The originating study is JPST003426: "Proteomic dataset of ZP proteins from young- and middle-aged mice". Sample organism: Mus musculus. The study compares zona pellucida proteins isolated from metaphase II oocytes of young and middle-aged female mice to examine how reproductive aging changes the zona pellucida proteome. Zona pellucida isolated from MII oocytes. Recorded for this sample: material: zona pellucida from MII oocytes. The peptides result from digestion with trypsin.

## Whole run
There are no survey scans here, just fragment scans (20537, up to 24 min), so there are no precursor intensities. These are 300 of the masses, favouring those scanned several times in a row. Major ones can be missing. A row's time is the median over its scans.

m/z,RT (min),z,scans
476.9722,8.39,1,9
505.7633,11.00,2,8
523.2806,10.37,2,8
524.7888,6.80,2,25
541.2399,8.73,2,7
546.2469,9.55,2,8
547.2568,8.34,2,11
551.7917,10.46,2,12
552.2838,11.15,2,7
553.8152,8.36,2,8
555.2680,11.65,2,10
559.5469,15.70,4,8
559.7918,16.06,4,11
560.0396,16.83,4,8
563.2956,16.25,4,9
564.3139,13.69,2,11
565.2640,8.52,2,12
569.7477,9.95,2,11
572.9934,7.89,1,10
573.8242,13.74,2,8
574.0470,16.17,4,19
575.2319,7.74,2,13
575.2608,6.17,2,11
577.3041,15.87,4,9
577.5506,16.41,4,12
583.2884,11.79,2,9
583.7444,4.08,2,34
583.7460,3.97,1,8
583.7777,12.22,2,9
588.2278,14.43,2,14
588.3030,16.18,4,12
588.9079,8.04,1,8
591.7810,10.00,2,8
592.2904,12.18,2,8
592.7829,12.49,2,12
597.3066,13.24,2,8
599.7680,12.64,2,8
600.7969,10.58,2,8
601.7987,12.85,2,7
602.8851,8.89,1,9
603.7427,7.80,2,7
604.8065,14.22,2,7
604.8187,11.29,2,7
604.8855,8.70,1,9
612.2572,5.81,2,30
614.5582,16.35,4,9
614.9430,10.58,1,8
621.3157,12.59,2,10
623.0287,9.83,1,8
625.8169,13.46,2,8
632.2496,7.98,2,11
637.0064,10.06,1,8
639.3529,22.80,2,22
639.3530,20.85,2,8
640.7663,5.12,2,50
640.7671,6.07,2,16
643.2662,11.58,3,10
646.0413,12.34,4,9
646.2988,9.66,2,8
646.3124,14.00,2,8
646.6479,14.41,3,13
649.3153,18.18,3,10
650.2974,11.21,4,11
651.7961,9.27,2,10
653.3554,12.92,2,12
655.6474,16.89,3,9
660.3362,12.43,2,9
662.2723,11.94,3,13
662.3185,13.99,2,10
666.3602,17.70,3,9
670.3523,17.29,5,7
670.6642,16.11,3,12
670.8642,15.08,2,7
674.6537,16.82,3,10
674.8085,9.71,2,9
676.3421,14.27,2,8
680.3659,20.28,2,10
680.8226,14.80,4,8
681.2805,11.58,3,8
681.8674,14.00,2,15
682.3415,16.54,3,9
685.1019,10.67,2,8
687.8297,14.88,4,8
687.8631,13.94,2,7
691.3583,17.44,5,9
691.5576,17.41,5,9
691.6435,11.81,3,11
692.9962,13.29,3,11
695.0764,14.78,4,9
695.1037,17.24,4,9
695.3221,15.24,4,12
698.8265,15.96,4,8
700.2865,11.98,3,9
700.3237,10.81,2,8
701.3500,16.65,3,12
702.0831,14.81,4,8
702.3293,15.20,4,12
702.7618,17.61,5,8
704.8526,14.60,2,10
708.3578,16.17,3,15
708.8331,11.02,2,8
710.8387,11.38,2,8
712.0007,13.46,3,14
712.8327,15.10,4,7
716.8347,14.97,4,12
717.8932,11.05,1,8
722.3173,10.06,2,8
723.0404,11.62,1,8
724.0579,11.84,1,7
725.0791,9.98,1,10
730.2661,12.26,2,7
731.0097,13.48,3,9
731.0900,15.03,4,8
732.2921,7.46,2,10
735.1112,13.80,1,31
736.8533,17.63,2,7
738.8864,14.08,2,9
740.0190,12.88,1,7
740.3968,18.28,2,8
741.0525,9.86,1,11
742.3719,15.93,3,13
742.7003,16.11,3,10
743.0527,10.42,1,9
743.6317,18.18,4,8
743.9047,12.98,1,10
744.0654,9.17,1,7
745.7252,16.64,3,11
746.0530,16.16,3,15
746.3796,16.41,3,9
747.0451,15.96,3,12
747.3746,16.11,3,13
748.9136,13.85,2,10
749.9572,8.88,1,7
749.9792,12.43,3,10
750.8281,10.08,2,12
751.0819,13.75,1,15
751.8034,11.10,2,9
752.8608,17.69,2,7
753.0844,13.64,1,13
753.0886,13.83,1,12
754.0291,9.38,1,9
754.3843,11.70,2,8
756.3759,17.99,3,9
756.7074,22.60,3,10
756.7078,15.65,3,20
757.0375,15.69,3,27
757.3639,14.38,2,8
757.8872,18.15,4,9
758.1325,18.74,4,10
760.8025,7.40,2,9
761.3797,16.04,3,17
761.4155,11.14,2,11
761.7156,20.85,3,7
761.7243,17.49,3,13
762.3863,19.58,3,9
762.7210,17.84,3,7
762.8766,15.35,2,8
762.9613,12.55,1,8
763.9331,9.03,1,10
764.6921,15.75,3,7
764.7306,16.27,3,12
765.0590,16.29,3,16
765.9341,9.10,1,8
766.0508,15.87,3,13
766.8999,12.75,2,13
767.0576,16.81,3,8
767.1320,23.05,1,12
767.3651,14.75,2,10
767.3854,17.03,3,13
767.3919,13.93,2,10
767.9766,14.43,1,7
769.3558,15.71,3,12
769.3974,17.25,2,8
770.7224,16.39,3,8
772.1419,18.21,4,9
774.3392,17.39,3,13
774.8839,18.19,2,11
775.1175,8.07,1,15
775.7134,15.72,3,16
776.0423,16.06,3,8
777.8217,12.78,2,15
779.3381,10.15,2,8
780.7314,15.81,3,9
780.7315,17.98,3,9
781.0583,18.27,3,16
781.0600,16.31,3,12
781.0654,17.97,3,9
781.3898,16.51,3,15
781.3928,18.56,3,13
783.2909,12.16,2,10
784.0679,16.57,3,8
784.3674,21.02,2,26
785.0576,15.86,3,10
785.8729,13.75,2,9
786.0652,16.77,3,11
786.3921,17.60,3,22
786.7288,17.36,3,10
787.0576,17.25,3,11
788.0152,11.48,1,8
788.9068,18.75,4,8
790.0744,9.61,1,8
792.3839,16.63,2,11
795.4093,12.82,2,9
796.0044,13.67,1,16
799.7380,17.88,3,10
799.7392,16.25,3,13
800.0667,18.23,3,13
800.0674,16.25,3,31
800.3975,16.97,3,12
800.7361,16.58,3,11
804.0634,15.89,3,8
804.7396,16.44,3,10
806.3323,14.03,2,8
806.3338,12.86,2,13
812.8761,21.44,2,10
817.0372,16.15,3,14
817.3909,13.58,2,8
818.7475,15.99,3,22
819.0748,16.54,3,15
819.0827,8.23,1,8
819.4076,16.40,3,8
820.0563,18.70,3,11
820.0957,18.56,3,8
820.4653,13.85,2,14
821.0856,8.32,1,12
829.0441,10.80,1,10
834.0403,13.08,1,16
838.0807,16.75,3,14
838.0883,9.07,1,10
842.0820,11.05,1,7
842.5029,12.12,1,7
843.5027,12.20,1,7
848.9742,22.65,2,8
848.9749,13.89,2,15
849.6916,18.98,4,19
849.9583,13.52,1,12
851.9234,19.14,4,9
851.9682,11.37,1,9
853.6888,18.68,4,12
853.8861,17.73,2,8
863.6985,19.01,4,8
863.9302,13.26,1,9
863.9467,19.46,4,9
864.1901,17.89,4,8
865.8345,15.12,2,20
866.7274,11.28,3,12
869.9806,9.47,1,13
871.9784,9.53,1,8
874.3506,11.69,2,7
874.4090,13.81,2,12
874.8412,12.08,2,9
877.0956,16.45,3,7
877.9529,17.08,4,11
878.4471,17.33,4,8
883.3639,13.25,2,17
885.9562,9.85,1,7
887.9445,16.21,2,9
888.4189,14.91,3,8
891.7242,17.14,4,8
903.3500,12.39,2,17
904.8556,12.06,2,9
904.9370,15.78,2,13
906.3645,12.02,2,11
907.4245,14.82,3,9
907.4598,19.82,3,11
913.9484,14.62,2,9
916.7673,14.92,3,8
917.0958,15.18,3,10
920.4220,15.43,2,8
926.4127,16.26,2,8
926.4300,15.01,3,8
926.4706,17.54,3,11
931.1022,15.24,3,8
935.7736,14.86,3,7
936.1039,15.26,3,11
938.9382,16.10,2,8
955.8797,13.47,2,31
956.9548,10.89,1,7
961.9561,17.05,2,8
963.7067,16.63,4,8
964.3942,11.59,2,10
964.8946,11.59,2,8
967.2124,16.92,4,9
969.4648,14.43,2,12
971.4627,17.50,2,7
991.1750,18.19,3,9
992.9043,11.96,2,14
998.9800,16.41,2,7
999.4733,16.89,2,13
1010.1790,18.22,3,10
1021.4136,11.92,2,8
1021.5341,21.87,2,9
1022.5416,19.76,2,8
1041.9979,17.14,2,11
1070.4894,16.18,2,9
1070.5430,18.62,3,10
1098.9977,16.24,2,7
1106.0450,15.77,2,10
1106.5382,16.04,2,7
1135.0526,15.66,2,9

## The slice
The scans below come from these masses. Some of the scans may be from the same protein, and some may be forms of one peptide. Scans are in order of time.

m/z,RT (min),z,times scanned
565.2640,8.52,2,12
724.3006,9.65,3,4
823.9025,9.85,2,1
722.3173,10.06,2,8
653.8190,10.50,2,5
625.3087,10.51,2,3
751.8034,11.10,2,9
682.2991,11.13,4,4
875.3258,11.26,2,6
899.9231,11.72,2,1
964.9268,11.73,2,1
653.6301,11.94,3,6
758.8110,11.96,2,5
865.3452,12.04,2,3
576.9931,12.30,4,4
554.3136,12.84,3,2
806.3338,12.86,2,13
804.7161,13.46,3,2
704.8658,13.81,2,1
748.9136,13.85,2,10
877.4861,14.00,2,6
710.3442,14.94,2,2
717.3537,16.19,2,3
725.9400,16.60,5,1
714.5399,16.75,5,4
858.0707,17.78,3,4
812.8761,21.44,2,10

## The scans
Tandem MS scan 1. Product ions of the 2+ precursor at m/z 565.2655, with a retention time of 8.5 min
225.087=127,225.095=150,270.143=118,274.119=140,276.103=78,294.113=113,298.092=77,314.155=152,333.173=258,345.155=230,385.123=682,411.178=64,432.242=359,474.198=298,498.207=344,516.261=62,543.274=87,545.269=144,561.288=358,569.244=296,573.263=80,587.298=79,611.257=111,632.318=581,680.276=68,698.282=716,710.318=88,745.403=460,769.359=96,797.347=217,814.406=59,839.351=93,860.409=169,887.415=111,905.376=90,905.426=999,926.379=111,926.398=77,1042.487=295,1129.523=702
Leading candidate: SHC(+57.02)IAEVE(+57.02)K 40%; SHC(+57.02)IAEVEK(+57.02) 35%
The site of the modification is ambiguous.
From: Albumin (ALB, P02769, Bos taurus), a common contaminant, if the peptide is right
Peak labels (top candidate): b2 = 225.095, int C(+57.02)I = 274.119, int HC(+57.02) = 298.092, y2 = 333.173, int C(+57.02)IA = 345.155, b3 = 385.123, int HC(+57.02)I = 411.178, y3 = 432.242, int C(+57.02)IAE = 474.198, b4 = 498.207, y4-H2O = 543.274, y4 = 561.288, b5 = 569.244, y5 = 632.318, b6-H2O = 680.276, b6 = 698.282, y6 = 745.403, a7 = 769.359, b7 = 797.347, y7-H2O = 887.415, y7 = 905.426, y8 = 1042.487, parent = 1129.523

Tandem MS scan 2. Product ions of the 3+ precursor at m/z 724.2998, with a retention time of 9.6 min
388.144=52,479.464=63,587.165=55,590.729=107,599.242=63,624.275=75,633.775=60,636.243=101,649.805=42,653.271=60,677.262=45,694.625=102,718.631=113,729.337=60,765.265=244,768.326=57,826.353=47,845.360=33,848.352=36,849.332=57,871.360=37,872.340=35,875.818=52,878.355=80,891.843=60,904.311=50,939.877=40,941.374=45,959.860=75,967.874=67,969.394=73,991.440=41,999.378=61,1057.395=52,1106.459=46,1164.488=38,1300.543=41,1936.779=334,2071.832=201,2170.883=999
Leading candidate: VHKE(+57.02)C(+57.02)C(+57.02)HGDLLEC(+57.02)ADDR 25%; VHK(+57.02)EC(+57.02)C(+57.02)HGDLLEC(+57.02)ADDR 25%; (+57.02)-VHKEC(+57.02)C(+57.02)HGDLLEC(+57.02)ADDR 15%; VH(+57.02)KEC(+57.02)C(+57.02)HGDLLEC(+57.02)ADDR 5%
The site of the modification is ambiguous.
From: Albumin (ALB, P02769, Bos taurus), a common contaminant, if the peptide is right
Peak labels (top candidate): y3-NH3 = 388.144, b9(2+) = 590.729, y5 = 636.243, parent-NH3(3+) = 718.631, y6 = 765.265, b12(2+) = 768.326, b13(2+) = 848.352, b6 = 871.360, y7 = 878.355, b15(2+) = 941.374, y15(2+) = 967.874, y8 = 991.440, y9 = 1106.459, y11 = 1300.543, y16 = 2071.832, parent = 2170.883

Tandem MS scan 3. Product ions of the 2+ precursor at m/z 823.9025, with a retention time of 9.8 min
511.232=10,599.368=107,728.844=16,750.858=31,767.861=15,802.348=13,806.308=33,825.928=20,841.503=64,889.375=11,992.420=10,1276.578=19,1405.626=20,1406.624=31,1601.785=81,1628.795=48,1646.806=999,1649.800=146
Leading candidate: LKEC(+57.02)C(+57.02)DK(+114.03)PLLEK 40%
From: Albumin (ALB, P02769, Bos taurus), a common contaminant, if the peptide is right
Peak labels: y5 = 599.368, b11(2+) = 750.858, b6 = 806.308, y6 = 841.503, y9 = 1276.578, y10 = 1405.626, y10 iso1 = 1406.624, parent = 1646.806

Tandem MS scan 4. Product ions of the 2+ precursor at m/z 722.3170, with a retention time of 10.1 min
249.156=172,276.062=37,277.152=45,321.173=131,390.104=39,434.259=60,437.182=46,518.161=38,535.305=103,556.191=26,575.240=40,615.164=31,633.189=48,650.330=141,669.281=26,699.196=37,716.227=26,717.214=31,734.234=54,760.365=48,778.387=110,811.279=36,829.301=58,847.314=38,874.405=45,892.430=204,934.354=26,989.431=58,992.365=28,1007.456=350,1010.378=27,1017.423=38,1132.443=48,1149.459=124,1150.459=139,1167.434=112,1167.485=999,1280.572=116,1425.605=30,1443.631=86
Leading candidate: YIC(+57.02)DNQDTISSK 99%
From: Albumin (ALB, P02769, Bos taurus), a common contaminant
Peak labels: a2 = 249.156, int C(+57.02)D = 276.062, b2 = 277.152, y3 = 321.173, int C(+57.02)DN = 390.104, y4 = 434.259, b3 = 437.182, int C(+57.02)DNQ = 518.161, y5 = 535.305, y10-H2O(2+) = 575.240, y6 = 650.330, y7 = 778.387, y8 = 892.430, b8-H2O = 992.365, y9 = 1007.456, b8 = 1010.378, y10-NH3 = 1150.459, y10 = 1167.485, y11 = 1280.572, parent = 1443.631

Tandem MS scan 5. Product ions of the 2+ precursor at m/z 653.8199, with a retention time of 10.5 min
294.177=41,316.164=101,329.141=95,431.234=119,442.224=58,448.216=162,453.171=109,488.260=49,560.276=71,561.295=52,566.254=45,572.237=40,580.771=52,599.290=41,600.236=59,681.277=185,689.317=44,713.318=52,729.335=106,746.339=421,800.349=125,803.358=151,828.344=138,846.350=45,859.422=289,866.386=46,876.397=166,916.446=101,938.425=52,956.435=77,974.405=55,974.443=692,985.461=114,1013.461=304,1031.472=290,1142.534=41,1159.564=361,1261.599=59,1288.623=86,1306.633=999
Leading candidate: FK(+57.02)DLGEEHFK 45%; (+57.02)-FKDLGEEHFK 25%
The site of the modification is ambiguous.
From: Albumin (ALB, P02769, Bos taurus), a common contaminant, if the peptide is right
Peak labels (top candidate): y2 = 294.177, b2-NH3 = 316.164, y3 = 431.234, b3 = 448.216, int GEEH = 453.171, y4 = 560.276, b4 = 561.295, b9(2+) = 580.771, y5 = 689.317, y6 = 746.339, y7 = 859.422, b7 = 876.397, y8-H2O = 956.435, y8 = 974.443, a8 = 985.461, b8 = 1013.461, y9 = 1159.564, parent = 1306.633

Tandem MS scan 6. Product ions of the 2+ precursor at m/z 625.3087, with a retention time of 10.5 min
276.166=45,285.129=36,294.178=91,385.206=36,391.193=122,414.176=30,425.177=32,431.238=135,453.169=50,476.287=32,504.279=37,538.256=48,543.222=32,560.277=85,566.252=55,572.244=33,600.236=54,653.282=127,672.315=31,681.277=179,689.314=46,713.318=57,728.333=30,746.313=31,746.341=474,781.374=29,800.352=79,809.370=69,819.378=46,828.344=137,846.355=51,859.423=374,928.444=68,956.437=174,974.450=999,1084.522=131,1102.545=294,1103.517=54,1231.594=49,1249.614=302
Leading candidate: FKDLGEEHFK 99%
From: Albumin (ALB, P02769, Bos taurus), a common contaminant
Peak labels: b2 = 276.166, int HF = 285.129, y2 = 294.178, b3 = 391.193, int EHF = 414.176, y3 = 431.238, int GEEH = 453.169, b4 = 504.279, y4 = 560.277, y5 = 689.314, y6-H2O = 728.333, y6 = 746.341, b7 = 819.378, y7 = 859.423, a8 = 928.444, b8 = 956.437, y8 = 974.450, y9-H2O = 1084.522, y9 = 1102.545, b9 = 1103.517, parent = 1249.614

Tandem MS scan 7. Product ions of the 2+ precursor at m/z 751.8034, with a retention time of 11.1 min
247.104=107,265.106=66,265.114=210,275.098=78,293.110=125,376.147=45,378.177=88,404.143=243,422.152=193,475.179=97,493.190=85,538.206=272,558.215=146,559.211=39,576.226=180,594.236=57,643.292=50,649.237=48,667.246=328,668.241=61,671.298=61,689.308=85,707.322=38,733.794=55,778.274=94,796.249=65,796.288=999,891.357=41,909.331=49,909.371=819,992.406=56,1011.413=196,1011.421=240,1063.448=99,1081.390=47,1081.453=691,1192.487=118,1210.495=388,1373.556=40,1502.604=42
Leading candidate: EYEATLEEC(+57.02)C(+57.02)AK 99%
From: Albumin (ALB, P02769, Bos taurus), a common contaminant
Peak labels: a2 = 265.114, b2-H2O = 275.098, b2 = 293.110, y3 = 378.177, b3-H2O = 404.143, b3 = 422.152, b4-H2O = 475.179, b4 = 493.190, y4 = 538.206, b5-H2O = 576.226, b5 = 594.236, y5-H2O = 649.237, y5 = 667.246, b6-H2O = 689.308, b6 = 707.322, y6-H2O = 778.274, y6 = 796.288, y7-H2O = 891.357, y7 = 909.371, y8-H2O = 992.406, y9-H2O = 1063.448, y9 = 1081.453, y10-H2O = 1192.487, y10 = 1210.495, y11 = 1373.556, parent = 1502.604

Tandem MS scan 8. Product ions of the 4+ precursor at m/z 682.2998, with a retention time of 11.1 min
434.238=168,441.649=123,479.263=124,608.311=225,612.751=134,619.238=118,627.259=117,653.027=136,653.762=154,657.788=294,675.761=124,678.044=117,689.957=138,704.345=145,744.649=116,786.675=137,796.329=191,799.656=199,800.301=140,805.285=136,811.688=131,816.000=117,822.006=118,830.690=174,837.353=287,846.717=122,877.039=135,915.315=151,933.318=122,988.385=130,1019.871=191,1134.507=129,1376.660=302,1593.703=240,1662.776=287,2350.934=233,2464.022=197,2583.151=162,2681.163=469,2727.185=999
Leading candidate: VHK(+114.03)EC(+57.02)C(+57.02)HGDLLEC(+57.02)ADDRADLAK 40%
From: Albumin (ALB, P02769, Bos taurus), a common contaminant, if the peptide is right
Peak labels: b3 = 479.263, b4 = 608.311, b9(2+) = 619.238, parent-NH3(4+) = 678.044, y20(3+) = 830.690, y10 = 1134.507, y12 = 1376.660

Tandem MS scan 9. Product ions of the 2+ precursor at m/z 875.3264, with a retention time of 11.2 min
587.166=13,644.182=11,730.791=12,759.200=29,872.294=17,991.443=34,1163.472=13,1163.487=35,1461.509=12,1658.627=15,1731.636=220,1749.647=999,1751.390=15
Leading candidate: EC(+57.02)C(+57.02)HGDLLEC(+57.02)ADDR 90%
From: Albumin (ALB, P02769, Bos taurus), a common contaminant
Peak labels: b4 = 587.166, b5 = 644.182, y12(2+) = 730.791, b7 = 872.294, y8 = 991.443, y10 = 1163.487, parent = 1749.647

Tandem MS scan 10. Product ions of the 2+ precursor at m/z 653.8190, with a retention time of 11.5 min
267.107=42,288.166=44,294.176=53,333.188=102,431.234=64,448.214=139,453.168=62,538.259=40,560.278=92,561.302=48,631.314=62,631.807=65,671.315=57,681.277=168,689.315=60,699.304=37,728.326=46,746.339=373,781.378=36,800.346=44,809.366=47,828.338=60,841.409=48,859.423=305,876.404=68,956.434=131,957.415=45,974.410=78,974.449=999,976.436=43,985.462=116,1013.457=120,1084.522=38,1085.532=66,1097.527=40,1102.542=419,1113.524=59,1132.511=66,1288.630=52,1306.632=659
Against scan 6, this peptide measures about 57.02 Da heavier. The peaks in common include scan 6's y2, y3, y4, y5, y6, y7, y8 and y9. Moved by the same mass: scan 6's b2 to 333.188, b3 to 448.214, b4 to 561.302, b7 to 876.404, b8 to 1013.457.
Leading candidate: (+57.02)-FKDLGEEHFK 90%
From: Albumin (ALB, P02769, Bos taurus), a common contaminant
Peak labels: int EH = 267.107, y2 = 294.176, b2 = 333.188, y3 = 431.234, b3 = 448.214, int GEEH = 453.168, y4 = 560.278, b4 = 561.302, y5-H2O = 671.315, y5 = 689.315, y6-H2O = 728.326, y6 = 746.339, y7-H2O = 841.409, y7 = 859.423, b7 = 876.404, y8-H2O = 956.434, y8-NH3 = 957.415, y8 = 974.449, a8 = 985.462, b8 = 1013.457, y9-H2O = 1084.522, y9 = 1102.542, parent = 1306.632

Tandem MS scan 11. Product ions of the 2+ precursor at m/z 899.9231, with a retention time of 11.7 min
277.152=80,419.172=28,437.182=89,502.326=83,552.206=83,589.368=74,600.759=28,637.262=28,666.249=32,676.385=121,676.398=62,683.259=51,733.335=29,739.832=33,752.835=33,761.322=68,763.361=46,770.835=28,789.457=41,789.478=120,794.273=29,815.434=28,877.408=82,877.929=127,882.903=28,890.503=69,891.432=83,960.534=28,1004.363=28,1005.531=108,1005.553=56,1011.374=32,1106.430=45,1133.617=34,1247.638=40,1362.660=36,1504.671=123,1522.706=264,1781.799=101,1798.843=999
Against scan 4, this peptide measures about 355.21 Da heavier. The peaks in common include scan 4's b2 and b3. Shifted by that mass: that scan's y3 to 676.385 (y5 here), y4 to 789.478 (y6 here), y5 to 890.503 (y7 here), y6 to 1005.553 (y8 here), y7 to 1133.617 (y9 here).
Leading candidate: YIC(+57.02)DNQDTISSK(+114.03)LK 90%
From: Albumin (ALB, P02769, Bos taurus), a common contaminant
Peak labels: b2 = 277.152, b3-H2O = 419.172, b3 = 437.182, y3 = 502.326, b4 = 552.206, b5 = 666.249, y5 = 676.385, y12-H2O(2+) = 752.835, b12-H2O(2+) = 761.322, y6 = 789.478, y7 = 890.503, parent-NH3(2+) = 891.432, y8 = 1005.553, b9-NH3 = 1106.430, y9 = 1133.617, y10 = 1247.638, y11 = 1362.660, y12-H2O = 1504.671, y12 = 1522.706, parent = 1798.843

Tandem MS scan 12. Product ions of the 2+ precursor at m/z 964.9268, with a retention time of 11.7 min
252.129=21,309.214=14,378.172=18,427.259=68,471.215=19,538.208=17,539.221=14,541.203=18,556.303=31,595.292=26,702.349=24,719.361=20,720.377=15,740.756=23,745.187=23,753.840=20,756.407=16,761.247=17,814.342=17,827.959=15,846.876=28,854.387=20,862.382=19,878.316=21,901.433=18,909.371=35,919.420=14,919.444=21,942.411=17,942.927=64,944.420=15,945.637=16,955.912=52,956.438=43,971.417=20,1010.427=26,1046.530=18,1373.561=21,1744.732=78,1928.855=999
Against scan 7, this peptide measures about 426.25 Da heavier. The peaks in common include scan 7's y4, y7 and y11. Shifted by that mass: that scan's b2 to 719.361 (b5 here), b4 to 919.444 (b7 here).
Leading candidate: LAK(+114.03)EYEATLEEC(+57.02)C(+57.02)AK 90%
From: Albumin (ALB, P02769, Bos taurus), a common contaminant
Peak labels: b3 = 427.259, y4 = 538.208, b4 = 556.303, b5 = 719.361, b7-H2O = 901.433, y7 = 909.371, b7 = 919.444, parent-H2O(2+) = 955.912, parent-NH3(2+) = 956.438, y8 = 1010.427, y11 = 1373.561, y13 = 1744.732, parent = 1928.855

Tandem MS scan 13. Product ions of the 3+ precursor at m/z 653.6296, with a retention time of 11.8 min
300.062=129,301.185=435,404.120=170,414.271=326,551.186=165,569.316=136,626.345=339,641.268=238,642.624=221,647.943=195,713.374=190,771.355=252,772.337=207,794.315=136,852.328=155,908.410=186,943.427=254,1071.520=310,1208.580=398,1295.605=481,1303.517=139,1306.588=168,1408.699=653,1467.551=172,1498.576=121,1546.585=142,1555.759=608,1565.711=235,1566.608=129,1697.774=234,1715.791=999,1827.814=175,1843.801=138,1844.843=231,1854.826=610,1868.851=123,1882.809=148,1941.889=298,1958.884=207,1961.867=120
Leading candidate: unidentified

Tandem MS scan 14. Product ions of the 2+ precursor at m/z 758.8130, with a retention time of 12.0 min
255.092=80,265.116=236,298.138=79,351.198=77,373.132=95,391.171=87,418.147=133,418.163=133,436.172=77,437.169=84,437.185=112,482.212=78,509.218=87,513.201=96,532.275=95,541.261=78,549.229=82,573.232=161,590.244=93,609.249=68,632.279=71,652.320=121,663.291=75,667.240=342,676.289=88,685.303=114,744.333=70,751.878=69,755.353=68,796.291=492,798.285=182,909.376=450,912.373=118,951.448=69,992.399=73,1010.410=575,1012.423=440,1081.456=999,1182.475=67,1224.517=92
Leading candidate: EYE(+14.02)ATLEEC(+57.02)C(+57.02)AK 35%
From: Albumin (ALB, P02769, Bos taurus), a common contaminant, if the peptide is right
Peak labels: a2 = 265.116, b3-H2O = 418.163, b3 = 436.172, b5-H2O = 590.244, y6 = 796.291, y7 = 909.376, y9 = 1081.456, y10 = 1224.517

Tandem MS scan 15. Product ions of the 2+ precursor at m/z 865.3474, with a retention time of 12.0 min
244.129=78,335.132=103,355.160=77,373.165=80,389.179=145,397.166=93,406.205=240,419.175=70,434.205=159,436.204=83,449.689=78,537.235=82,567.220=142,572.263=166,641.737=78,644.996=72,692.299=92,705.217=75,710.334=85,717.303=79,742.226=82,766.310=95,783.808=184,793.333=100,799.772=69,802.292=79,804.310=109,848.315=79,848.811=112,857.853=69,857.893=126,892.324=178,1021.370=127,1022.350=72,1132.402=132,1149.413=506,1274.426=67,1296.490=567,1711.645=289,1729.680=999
Leading candidate: YNGVFQEC(+57.02)C(+57.02)QAED(-18.01)K 75%; YNGVFQEC(+57.02)C(+57.02)QAE(-18.01)DK 10%
The site of the modification is ambiguous.
From: Albumin (ALB, P02769, Bos taurus), a common contaminant
Peak labels (top candidate): y2 = 244.129, b3 = 335.132, y3-H2O = 355.160, y3 = 373.165, a4 = 406.205, b4 = 434.205, y5 = 572.263, b6-NH3 = 692.299, y13(2+) = 783.808, y7 = 892.324, y8 = 1021.370, y9-NH3 = 1132.402, y9 = 1149.413, y10 = 1296.490, parent = 1729.680

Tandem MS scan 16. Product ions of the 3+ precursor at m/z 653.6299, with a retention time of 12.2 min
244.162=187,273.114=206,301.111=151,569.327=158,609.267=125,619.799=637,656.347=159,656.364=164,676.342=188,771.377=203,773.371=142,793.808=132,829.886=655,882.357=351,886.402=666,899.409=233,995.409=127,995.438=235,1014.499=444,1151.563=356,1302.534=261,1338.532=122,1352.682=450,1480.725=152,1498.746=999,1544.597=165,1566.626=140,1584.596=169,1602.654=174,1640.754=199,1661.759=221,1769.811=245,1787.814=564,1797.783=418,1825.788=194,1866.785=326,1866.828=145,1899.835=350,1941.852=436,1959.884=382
Leading candidate: NE(+57.02)C(+57.02)FLSHKDDSPDLPK 65%; (+57.02)-NEC(+57.02)FLSHKDDSPDLPK 20%
The site of the modification is ambiguous.
From: Albumin (ALB, P02769, Bos taurus), a common contaminant
Peak labels (top candidate): y2 = 244.162, a2 = 273.114, b2 = 301.111, y5 = 569.327, y11(2+) = 619.799, y6 = 656.364, y12(2+) = 676.342, y7 = 771.377, y14(2+) = 829.886, y8 = 886.402, y9 = 1014.499, y10 = 1151.563, y13-H2O = 1480.725, y13 = 1498.746, b13-H2O = 1584.596, b13 = 1602.654, y14-H2O = 1640.754

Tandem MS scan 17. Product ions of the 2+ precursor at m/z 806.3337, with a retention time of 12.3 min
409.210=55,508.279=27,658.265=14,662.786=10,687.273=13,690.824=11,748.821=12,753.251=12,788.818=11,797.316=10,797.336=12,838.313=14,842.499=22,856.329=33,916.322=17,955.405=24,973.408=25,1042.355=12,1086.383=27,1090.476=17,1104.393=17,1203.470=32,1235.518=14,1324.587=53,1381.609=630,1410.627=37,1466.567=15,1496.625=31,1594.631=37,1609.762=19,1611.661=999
Leading candidate: DD(+57.02)PHAC(+57.02)YSTVFDK 35%
From: Albumin (ALB, P02769, Bos taurus), a common contaminant, if the peptide is right
Peak labels: y3 = 409.210, y4 = 508.279, y11(2+) = 662.786, y12(2+) = 748.821, b6 = 753.251, parent-H2O(2+) = 797.336, b7 = 916.322, b9-H2O = 1086.383, y9 = 1090.476, b9 = 1104.393, b10 = 1203.470, y11 = 1324.587, y12 = 1496.625, parent = 1611.661

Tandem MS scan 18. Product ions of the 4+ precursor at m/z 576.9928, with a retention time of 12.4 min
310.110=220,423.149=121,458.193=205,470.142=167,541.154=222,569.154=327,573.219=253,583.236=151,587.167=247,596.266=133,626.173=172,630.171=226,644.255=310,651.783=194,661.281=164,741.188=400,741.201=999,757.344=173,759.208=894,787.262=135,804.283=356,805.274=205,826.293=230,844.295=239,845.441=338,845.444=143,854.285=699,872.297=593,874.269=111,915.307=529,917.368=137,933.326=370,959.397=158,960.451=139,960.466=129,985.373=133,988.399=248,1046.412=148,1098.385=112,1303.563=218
Leading candidate: EC(+57.02)C(+57.02)HGDLLEC(+57.02)ADD(+57.02)RADLAK 15%; EC(+57.02)C(+57.02)HGDLLEC(+57.02)ADDRAD(+57.02)LAK 15%
The site of the modification is ambiguous.
From: Albumin (ALB, P02769, Bos taurus), a common contaminant, if the peptide is right
Peak labels (top candidate): int HGD = 310.110, int C(+57.02)HGD = 470.142, b4-H2O = 569.154, b4 = 587.167, y10(2+) = 596.266, b5-H2O = 626.173, y11-H2O(2+) = 651.783, b6-H2O = 741.201, b6 = 759.208, a7 = 844.295, y7 = 845.444, b7-H2O = 854.285, b7 = 872.297, y8 = 960.466, b8 = 985.373, y11-NH3 = 1303.563

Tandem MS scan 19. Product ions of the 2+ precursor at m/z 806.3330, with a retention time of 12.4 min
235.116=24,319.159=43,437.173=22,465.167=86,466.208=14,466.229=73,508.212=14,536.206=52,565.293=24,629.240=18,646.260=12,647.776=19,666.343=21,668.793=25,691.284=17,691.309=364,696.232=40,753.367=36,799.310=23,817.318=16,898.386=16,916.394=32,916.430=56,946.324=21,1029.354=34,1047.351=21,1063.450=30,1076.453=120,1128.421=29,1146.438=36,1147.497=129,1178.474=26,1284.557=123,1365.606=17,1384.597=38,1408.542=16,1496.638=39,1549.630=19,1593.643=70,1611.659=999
Leading candidate: DDPHAC(+57.02)YSTVFD(+57.02)K 50%; DDPHAC(+57.02)YSTVFDK(+57.02) 25%
The site of the modification is ambiguous.
From: Albumin (ALB, P02769, Bos taurus), a common contaminant, if the peptide is right
Peak labels (top candidate): int PH = 235.116, y2 = 319.159, a4 = 437.173, b4 = 465.167, y3 = 466.229, a5 = 508.212, b5 = 536.206, y4 = 565.293, int PHAC(+57.02)Y = 629.240, y5 = 666.343, y11(2+) = 691.309, b6 = 696.232, y6 = 753.367, y7 = 916.430, b8 = 946.324, b9-H2O = 1029.354, y8 = 1076.453, b10-H2O = 1128.421, b10 = 1146.438, y9 = 1147.497, y10 = 1284.557, y12 = 1496.638, parent = 1611.659

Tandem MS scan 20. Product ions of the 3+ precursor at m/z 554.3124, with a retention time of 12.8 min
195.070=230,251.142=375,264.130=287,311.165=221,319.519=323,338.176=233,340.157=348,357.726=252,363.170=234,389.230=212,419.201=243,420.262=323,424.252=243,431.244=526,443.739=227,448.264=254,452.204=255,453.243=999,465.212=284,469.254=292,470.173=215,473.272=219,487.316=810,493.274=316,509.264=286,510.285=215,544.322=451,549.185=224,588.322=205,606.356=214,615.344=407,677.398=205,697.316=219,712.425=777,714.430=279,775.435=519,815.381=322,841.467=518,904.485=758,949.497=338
Leading candidate: LK(+114.03)HLVDEPQNLIK 40%
From: Albumin (ALB, P02769, Bos taurus), a common contaminant, if the peptide is right
Peak labels: int PQN = 340.157, int PQNL = 453.243, y4 = 487.316, b3 = 493.274, b4 = 606.356, y6 = 712.425, y7 = 841.467, b7 = 949.497

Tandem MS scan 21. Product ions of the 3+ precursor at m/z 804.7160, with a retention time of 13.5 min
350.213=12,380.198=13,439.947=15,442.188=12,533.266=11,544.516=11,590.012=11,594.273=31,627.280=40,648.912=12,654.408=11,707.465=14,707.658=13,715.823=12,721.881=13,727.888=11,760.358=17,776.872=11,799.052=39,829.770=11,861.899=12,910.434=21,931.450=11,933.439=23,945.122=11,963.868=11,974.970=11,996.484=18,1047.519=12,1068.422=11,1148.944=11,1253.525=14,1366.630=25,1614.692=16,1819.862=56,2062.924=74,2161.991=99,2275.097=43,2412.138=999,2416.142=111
Leading candidate: HLVDEPQNLIK(+57.02)QNC(+57.02)DQFEK 35%; HLVDEPQNLIKQNC(+57.02)D(+57.02)QFEK 5%
The site of the modification is ambiguous.
From: Albumin (ALB, P02769, Bos taurus), a common contaminant, if the peptide is right
Peak labels (top candidate): b3 = 350.213, y4-H2O = 533.266, b5 = 594.273, y9(2+) = 627.280, b12-H2O(2+) = 727.888, parent-NH3(3+) = 799.052, b15(2+) = 931.450, b8 = 933.439, y8 = 1068.422, y9 = 1253.525, y10 = 1366.630, y16 = 2062.924, y17 = 2161.991, y18 = 2275.097, parent = 2412.138

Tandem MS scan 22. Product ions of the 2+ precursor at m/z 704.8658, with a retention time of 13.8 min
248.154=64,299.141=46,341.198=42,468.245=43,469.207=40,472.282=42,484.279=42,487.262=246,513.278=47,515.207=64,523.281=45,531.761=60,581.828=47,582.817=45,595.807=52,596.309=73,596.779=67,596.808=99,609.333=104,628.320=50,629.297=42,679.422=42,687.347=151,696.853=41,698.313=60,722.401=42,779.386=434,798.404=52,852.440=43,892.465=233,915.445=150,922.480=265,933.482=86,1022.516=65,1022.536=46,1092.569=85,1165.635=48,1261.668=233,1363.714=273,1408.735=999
Leading candidate: FPK(+114.03)AEFVEVTK 90%
From: Albumin (ALB, P02769, Bos taurus), a common contaminant
Peak labels: b3 = 487.262, b8(2+) = 531.761, y9(2+) = 582.817, b5 = 687.347, y6 = 722.401, b7-H2O = 915.445, y8 = 922.480, b7 = 933.482, y10 = 1261.668, parent = 1408.735

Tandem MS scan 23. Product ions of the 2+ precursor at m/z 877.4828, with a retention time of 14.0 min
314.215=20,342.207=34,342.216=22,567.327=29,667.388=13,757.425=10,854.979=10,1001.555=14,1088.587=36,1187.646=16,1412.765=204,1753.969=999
Leading candidate: K(+114.03)VPQVSTPTLVEVSR 40%
From: Albumin (ALB, P02769, Bos taurus), a common contaminant, if the peptide is right
Peak labels: y9 = 1001.555, y10 = 1088.587, y11 = 1187.646, y13 = 1412.765

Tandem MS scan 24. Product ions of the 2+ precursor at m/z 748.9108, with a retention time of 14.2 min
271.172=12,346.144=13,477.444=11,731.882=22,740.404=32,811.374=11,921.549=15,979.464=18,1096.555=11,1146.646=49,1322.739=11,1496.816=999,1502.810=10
Leading candidate: RH(+57.02)PEYAVSVLLR 20%; (+57.02)-RHPEYAVSVLLR 20%
The site of the modification is ambiguous.
From: Albumin (ALB, P02769, Bos taurus), a common contaminant, if the peptide is right
Peak labels (top candidate): y2-NH3 = 271.172, parent-NH3(2+) = 740.404, b6 = 811.374, b8-H2O = 979.464, b9 = 1096.555, y10 = 1146.646, b11 = 1322.739

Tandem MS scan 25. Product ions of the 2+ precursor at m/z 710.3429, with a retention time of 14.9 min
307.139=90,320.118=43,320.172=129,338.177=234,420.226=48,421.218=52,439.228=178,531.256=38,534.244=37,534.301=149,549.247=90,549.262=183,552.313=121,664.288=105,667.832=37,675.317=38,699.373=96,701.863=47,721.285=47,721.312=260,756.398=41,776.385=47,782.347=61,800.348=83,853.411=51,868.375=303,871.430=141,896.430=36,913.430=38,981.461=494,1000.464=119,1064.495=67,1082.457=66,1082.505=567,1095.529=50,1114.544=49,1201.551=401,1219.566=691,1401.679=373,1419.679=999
Leading candidate: SLHTLFGDELC(+57.02)K 99%
From: Albumin (ALB, P02769, Bos taurus), a common contaminant
Peak labels: y2 = 307.139, int FGD = 320.118, b3-H2O = 320.172, b3 = 338.177, y3 = 420.226, b4-H2O = 421.218, b4 = 439.228, y4-H2O = 531.256, b5-H2O = 534.301, y4 = 549.262, b5 = 552.313, y5 = 664.288, b6 = 699.373, y6 = 721.312, b7 = 756.398, b8-H2O = 853.411, y7 = 868.375, b8 = 871.430, y8 = 981.461, b9 = 1000.464, y9-H2O = 1064.495, y9 = 1082.505, b10-H2O = 1095.529, y10-H2O = 1201.551, y10 = 1219.566, parent = 1419.679

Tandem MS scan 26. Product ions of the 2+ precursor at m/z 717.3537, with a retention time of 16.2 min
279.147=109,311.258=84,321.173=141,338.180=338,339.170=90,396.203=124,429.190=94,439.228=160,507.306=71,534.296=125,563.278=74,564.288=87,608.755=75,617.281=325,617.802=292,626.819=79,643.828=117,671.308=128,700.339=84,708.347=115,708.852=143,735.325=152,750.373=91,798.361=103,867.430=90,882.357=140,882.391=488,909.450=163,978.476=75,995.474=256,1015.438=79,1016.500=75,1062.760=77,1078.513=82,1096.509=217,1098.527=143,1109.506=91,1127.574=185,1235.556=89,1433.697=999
Compared with scan 25, the neutral mass is about 14.02 Da heavier. Shared peaks include that scan's b3 and b4. Shifted by that mass: scan 25's y4 to 563.278, y6 to 735.325, y7 to 882.391, y8 to 995.474, y9 to 1096.509.
Leading candidate: SLHTLFGDE(+14.02)LC(+57.02)K 75%; SLHTLFGD(+14.02)ELC(+57.02)K 15%
The site of the modification is ambiguous.
From: Albumin (ALB, P02769, Bos taurus), a common contaminant
Peak labels (top candidate): b3 = 338.180, b4 = 439.228, b5-H2O = 534.296, y4 = 563.278, b10(2+) = 564.288, parent-H2O(2+) = 708.347, parent-NH3(2+) = 708.852, y6 = 735.325, y7 = 882.391, y8-NH3 = 978.476, y8 = 995.474, y9-H2O = 1078.513, y9 = 1096.509, b10 = 1127.574, parent = 1433.697

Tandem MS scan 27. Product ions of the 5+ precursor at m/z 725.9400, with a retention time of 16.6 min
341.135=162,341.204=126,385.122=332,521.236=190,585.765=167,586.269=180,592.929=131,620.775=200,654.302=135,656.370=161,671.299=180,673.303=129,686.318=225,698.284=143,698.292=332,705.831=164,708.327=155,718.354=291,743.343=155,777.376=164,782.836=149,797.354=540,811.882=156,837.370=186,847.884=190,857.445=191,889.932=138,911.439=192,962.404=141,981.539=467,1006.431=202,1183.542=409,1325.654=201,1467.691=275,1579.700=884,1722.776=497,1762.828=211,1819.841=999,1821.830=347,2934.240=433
Leading candidate: SHC(+57.02)IAEVEKDAIPENLPPLTADFAEDK(+114.03)DVC(+57.02)K 25%; SHC(+57.02)IAEVEKDAIPENLPPLTADFAEDKDVC(+57.02)K(+114.03) 5%
The site of the modification is ambiguous.
From: Albumin (ALB, P02769, Bos taurus), a common contaminant, if the peptide is right
Peak labels (top candidate): b3 = 385.122, y4 = 521.236, b11(2+) = 620.775, b6 = 698.292, b7 = 797.354, b14 = 1579.700, y14 = 1722.776, y15 = 1819.841

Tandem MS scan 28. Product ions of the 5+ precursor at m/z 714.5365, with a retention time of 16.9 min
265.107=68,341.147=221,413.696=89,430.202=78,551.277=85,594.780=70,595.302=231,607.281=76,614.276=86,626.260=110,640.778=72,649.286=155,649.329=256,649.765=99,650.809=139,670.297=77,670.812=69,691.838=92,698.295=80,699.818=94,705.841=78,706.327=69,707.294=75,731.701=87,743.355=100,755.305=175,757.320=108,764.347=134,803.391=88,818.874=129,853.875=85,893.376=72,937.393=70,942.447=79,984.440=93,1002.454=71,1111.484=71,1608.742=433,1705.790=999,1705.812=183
Leading candidate: SH(+57.02)C(+57.02)IAEVEKDAIPENLPPLTADFAEDKDVC(+57.02)K 20%; (+57.02)-SHC(+57.02)IAEVEKDAIPENLPPLTADFAEDKDVC(+57.02)K 15%
The site of the modification is ambiguous.
From: Albumin (ALB, P02769, Bos taurus), a common contaminant, if the peptide is right
Peak labels (top candidate): int PENLP = 551.277, int PPLTAD = 595.302, b5 = 626.260, b11-NH3(2+) = 640.778, b11(2+) = 649.286, y5 = 649.329, y12(2+) = 699.818, b12(2+) = 705.841, b6 = 755.305, y6 = 764.347, b14(2+) = 818.874, y7 = 893.376, y9 = 1111.484, y14 = 1608.742, y15 = 1705.812

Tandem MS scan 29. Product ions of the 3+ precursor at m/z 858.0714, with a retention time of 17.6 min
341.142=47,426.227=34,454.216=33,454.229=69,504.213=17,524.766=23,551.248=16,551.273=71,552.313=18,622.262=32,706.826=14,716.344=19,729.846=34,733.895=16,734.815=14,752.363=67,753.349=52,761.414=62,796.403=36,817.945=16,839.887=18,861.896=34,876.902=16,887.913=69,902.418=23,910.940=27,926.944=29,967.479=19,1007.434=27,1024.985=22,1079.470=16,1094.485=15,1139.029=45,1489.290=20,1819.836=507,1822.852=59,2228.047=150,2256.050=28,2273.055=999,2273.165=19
Leading candidate: unknown

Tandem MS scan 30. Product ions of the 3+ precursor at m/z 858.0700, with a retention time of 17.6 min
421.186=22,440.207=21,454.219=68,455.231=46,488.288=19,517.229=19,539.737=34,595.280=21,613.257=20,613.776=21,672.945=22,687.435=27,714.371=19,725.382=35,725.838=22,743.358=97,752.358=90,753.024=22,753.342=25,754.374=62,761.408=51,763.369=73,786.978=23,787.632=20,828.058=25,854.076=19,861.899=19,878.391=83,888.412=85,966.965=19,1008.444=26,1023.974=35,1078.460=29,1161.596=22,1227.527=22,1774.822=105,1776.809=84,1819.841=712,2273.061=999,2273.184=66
Leading candidate: DAIPENLPPLTADFAEDKDVC(+57.02)K(+114.03) 15%; DAIPENLPPLTADFAEDK(+114.03)DVC(+57.02)K 10%
The site of the modification is ambiguous.
From: Albumin (ALB, P02769, Bos taurus), a common contaminant, if the peptide is right
Peak labels (top candidate): y8(2+) = 539.737, y5 = 763.369, y14(2+) = 861.899, y6 = 878.391, y16(2+) = 966.965, y17(2+) = 1023.974, y8 = 1078.460, b11 = 1161.596, y15 = 1819.841, y19 = 2273.061

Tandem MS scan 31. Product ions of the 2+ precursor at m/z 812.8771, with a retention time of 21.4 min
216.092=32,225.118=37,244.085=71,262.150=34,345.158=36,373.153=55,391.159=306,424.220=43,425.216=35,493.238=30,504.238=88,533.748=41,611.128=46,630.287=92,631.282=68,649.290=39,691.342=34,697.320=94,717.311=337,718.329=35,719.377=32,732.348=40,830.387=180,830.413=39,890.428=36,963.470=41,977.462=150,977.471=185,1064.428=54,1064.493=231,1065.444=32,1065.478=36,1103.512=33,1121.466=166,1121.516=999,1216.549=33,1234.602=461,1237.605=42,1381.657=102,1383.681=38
Leading candidate: (+57.02)-DAFLGSFLYEYSR 35%; D(+57.02)AFLGSFLYEYSR 35%
The site of the modification is ambiguous.
From: Albumin (ALB, P02769, Bos taurus), a common contaminant, if the peptide is right
Peak labels (top candidate): y2 = 262.150, b3-H2O = 373.153, b3 = 391.159, int FLY = 424.220, y3 = 425.216, b4 = 504.238, b6-H2O = 630.287, y11(2+) = 691.342, y5 = 717.311, y6 = 830.413, b8-H2O = 890.428, y7 = 977.471, y8 = 1064.493, y9-H2O = 1103.512, y9 = 1121.516, y10 = 1234.602, y11 = 1381.657

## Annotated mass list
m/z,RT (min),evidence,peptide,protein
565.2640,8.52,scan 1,SHC(+57.02)IAEVE(+57.02)K (only a guess),"ALB of Bos taurus, a contaminant, if the peptide is right"
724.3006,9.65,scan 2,VHKE(+57.02)C(+57.02)C(+57.02)HGDLLEC(+57.02)ADDR (only a guess),"ALB of Bos taurus, a contaminant, if the peptide is right"
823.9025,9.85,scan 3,LKEC(+57.02)C(+57.02)DK(+114.03)PLLEK (only a guess),"ALB of Bos taurus, a contaminant, if the peptide is right"
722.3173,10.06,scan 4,YIC(+57.02)DNQDTISSK,"ALB of Bos taurus, a contaminant"
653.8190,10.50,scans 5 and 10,(+57.02)-FKDLGEEHFK,"ALB of Bos taurus, a contaminant"
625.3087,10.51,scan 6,FKDLGEEHFK,"ALB of Bos taurus, a contaminant"
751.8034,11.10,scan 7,EYEATLEEC(+57.02)C(+57.02)AK,"ALB of Bos taurus, a contaminant"
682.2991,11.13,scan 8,VHK(+114.03)EC(+57.02)C(+57.02)HGDLLEC(+57.02)ADDRADLAK (only a guess),"ALB of Bos taurus, a contaminant, if the peptide is right"
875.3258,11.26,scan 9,EC(+57.02)C(+57.02)HGDLLEC(+57.02)ADDR,"ALB of Bos taurus, a contaminant"
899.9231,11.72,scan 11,YIC(+57.02)DNQDTISSK(+114.03)LK,"ALB of Bos taurus, a contaminant"
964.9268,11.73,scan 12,LAK(+114.03)EYEATLEEC(+57.02)C(+57.02)AK,"ALB of Bos taurus, a contaminant"
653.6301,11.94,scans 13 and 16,NE(+57.02)C(+57.02)FLSHKDDSPDLPK (site uncertain),"ALB of Bos taurus, a contaminant"
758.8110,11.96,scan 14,EYE(+14.02)ATLEEC(+57.02)C(+57.02)AK (only a guess),"ALB of Bos taurus, a contaminant, if the peptide is right"
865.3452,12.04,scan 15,YNGVFQEC(+57.02)C(+57.02)QAED(-18.01)K (site uncertain),"ALB of Bos taurus, a contaminant"
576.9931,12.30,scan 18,EC(+57.02)C(+57.02)HGDLLEC(+57.02)ADD(+57.02)RADLAK (only a guess),"ALB of Bos taurus, a contaminant, if the peptide is right"
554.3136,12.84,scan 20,LK(+114.03)HLVDEPQNLIK (only a guess),"ALB of Bos taurus, a contaminant, if the peptide is right"
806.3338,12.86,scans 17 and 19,DDPHAC(+57.02)YSTVFD(+57.02)K (only a guess),"ALB of Bos taurus, a contaminant, if the peptide is right"
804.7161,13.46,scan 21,HLVDEPQNLIK(+57.02)QNC(+57.02)DQFEK (only a guess),"ALB of Bos taurus, a contaminant, if the peptide is right"
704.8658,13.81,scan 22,FPK(+114.03)AEFVEVTK,"ALB of Bos taurus, a contaminant"
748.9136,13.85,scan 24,RH(+57.02)PEYAVSVLLR (only a guess),"ALB of Bos taurus, a contaminant, if the peptide is right"
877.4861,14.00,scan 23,K(+114.03)VPQVSTPTLVEVSR (only a guess),"ALB of Bos taurus, a contaminant, if the peptide is right"
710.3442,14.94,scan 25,SLHTLFGDELC(+57.02)K,"ALB of Bos taurus, a contaminant"
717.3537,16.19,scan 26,SLHTLFGDE(+14.02)LC(+57.02)K (site uncertain),"ALB of Bos taurus, a contaminant"
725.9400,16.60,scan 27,SHC(+57.02)IAEVEKDAIPENLPPLTADFAEDK(+114.03)DVC(+57.02)K (only a guess),"ALB of Bos taurus, a contaminant, if the peptide is right"
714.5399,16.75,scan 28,SH(+57.02)C(+57.02)IAEVEKDAIPENLPPLTADFAEDKDVC(+57.02)K (only a guess),"ALB of Bos taurus, a contaminant, if the peptide is right"
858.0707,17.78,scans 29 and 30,DAIPENLPPLTADFAEDKDVC(+57.02)K(+114.03) (only a guess),"ALB of Bos taurus, a contaminant, if the peptide is right"
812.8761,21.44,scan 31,(+57.02)-DAFLGSFLYEYSR (only a guess),"ALB of Bos taurus, a contaminant, if the peptide is right"

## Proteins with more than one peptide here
- Scans 4, 6, 7, 9, 10, 11, 12, 15, 16, 22, 25 and 26: 10 peptides of Albumin (ALB, P02769, Bos taurus), a common contaminant. These scans cover residues 35-44, 89-100, 123-138, 184-197, 246-256, 267-280, 286-299 and 372-386 of its 607 residues. Scans 1, 2, 3, 5, 8, 14, 17, 18, 19, 20, 21, 23, 24, 27, 28, 30 and 31 may belong here too.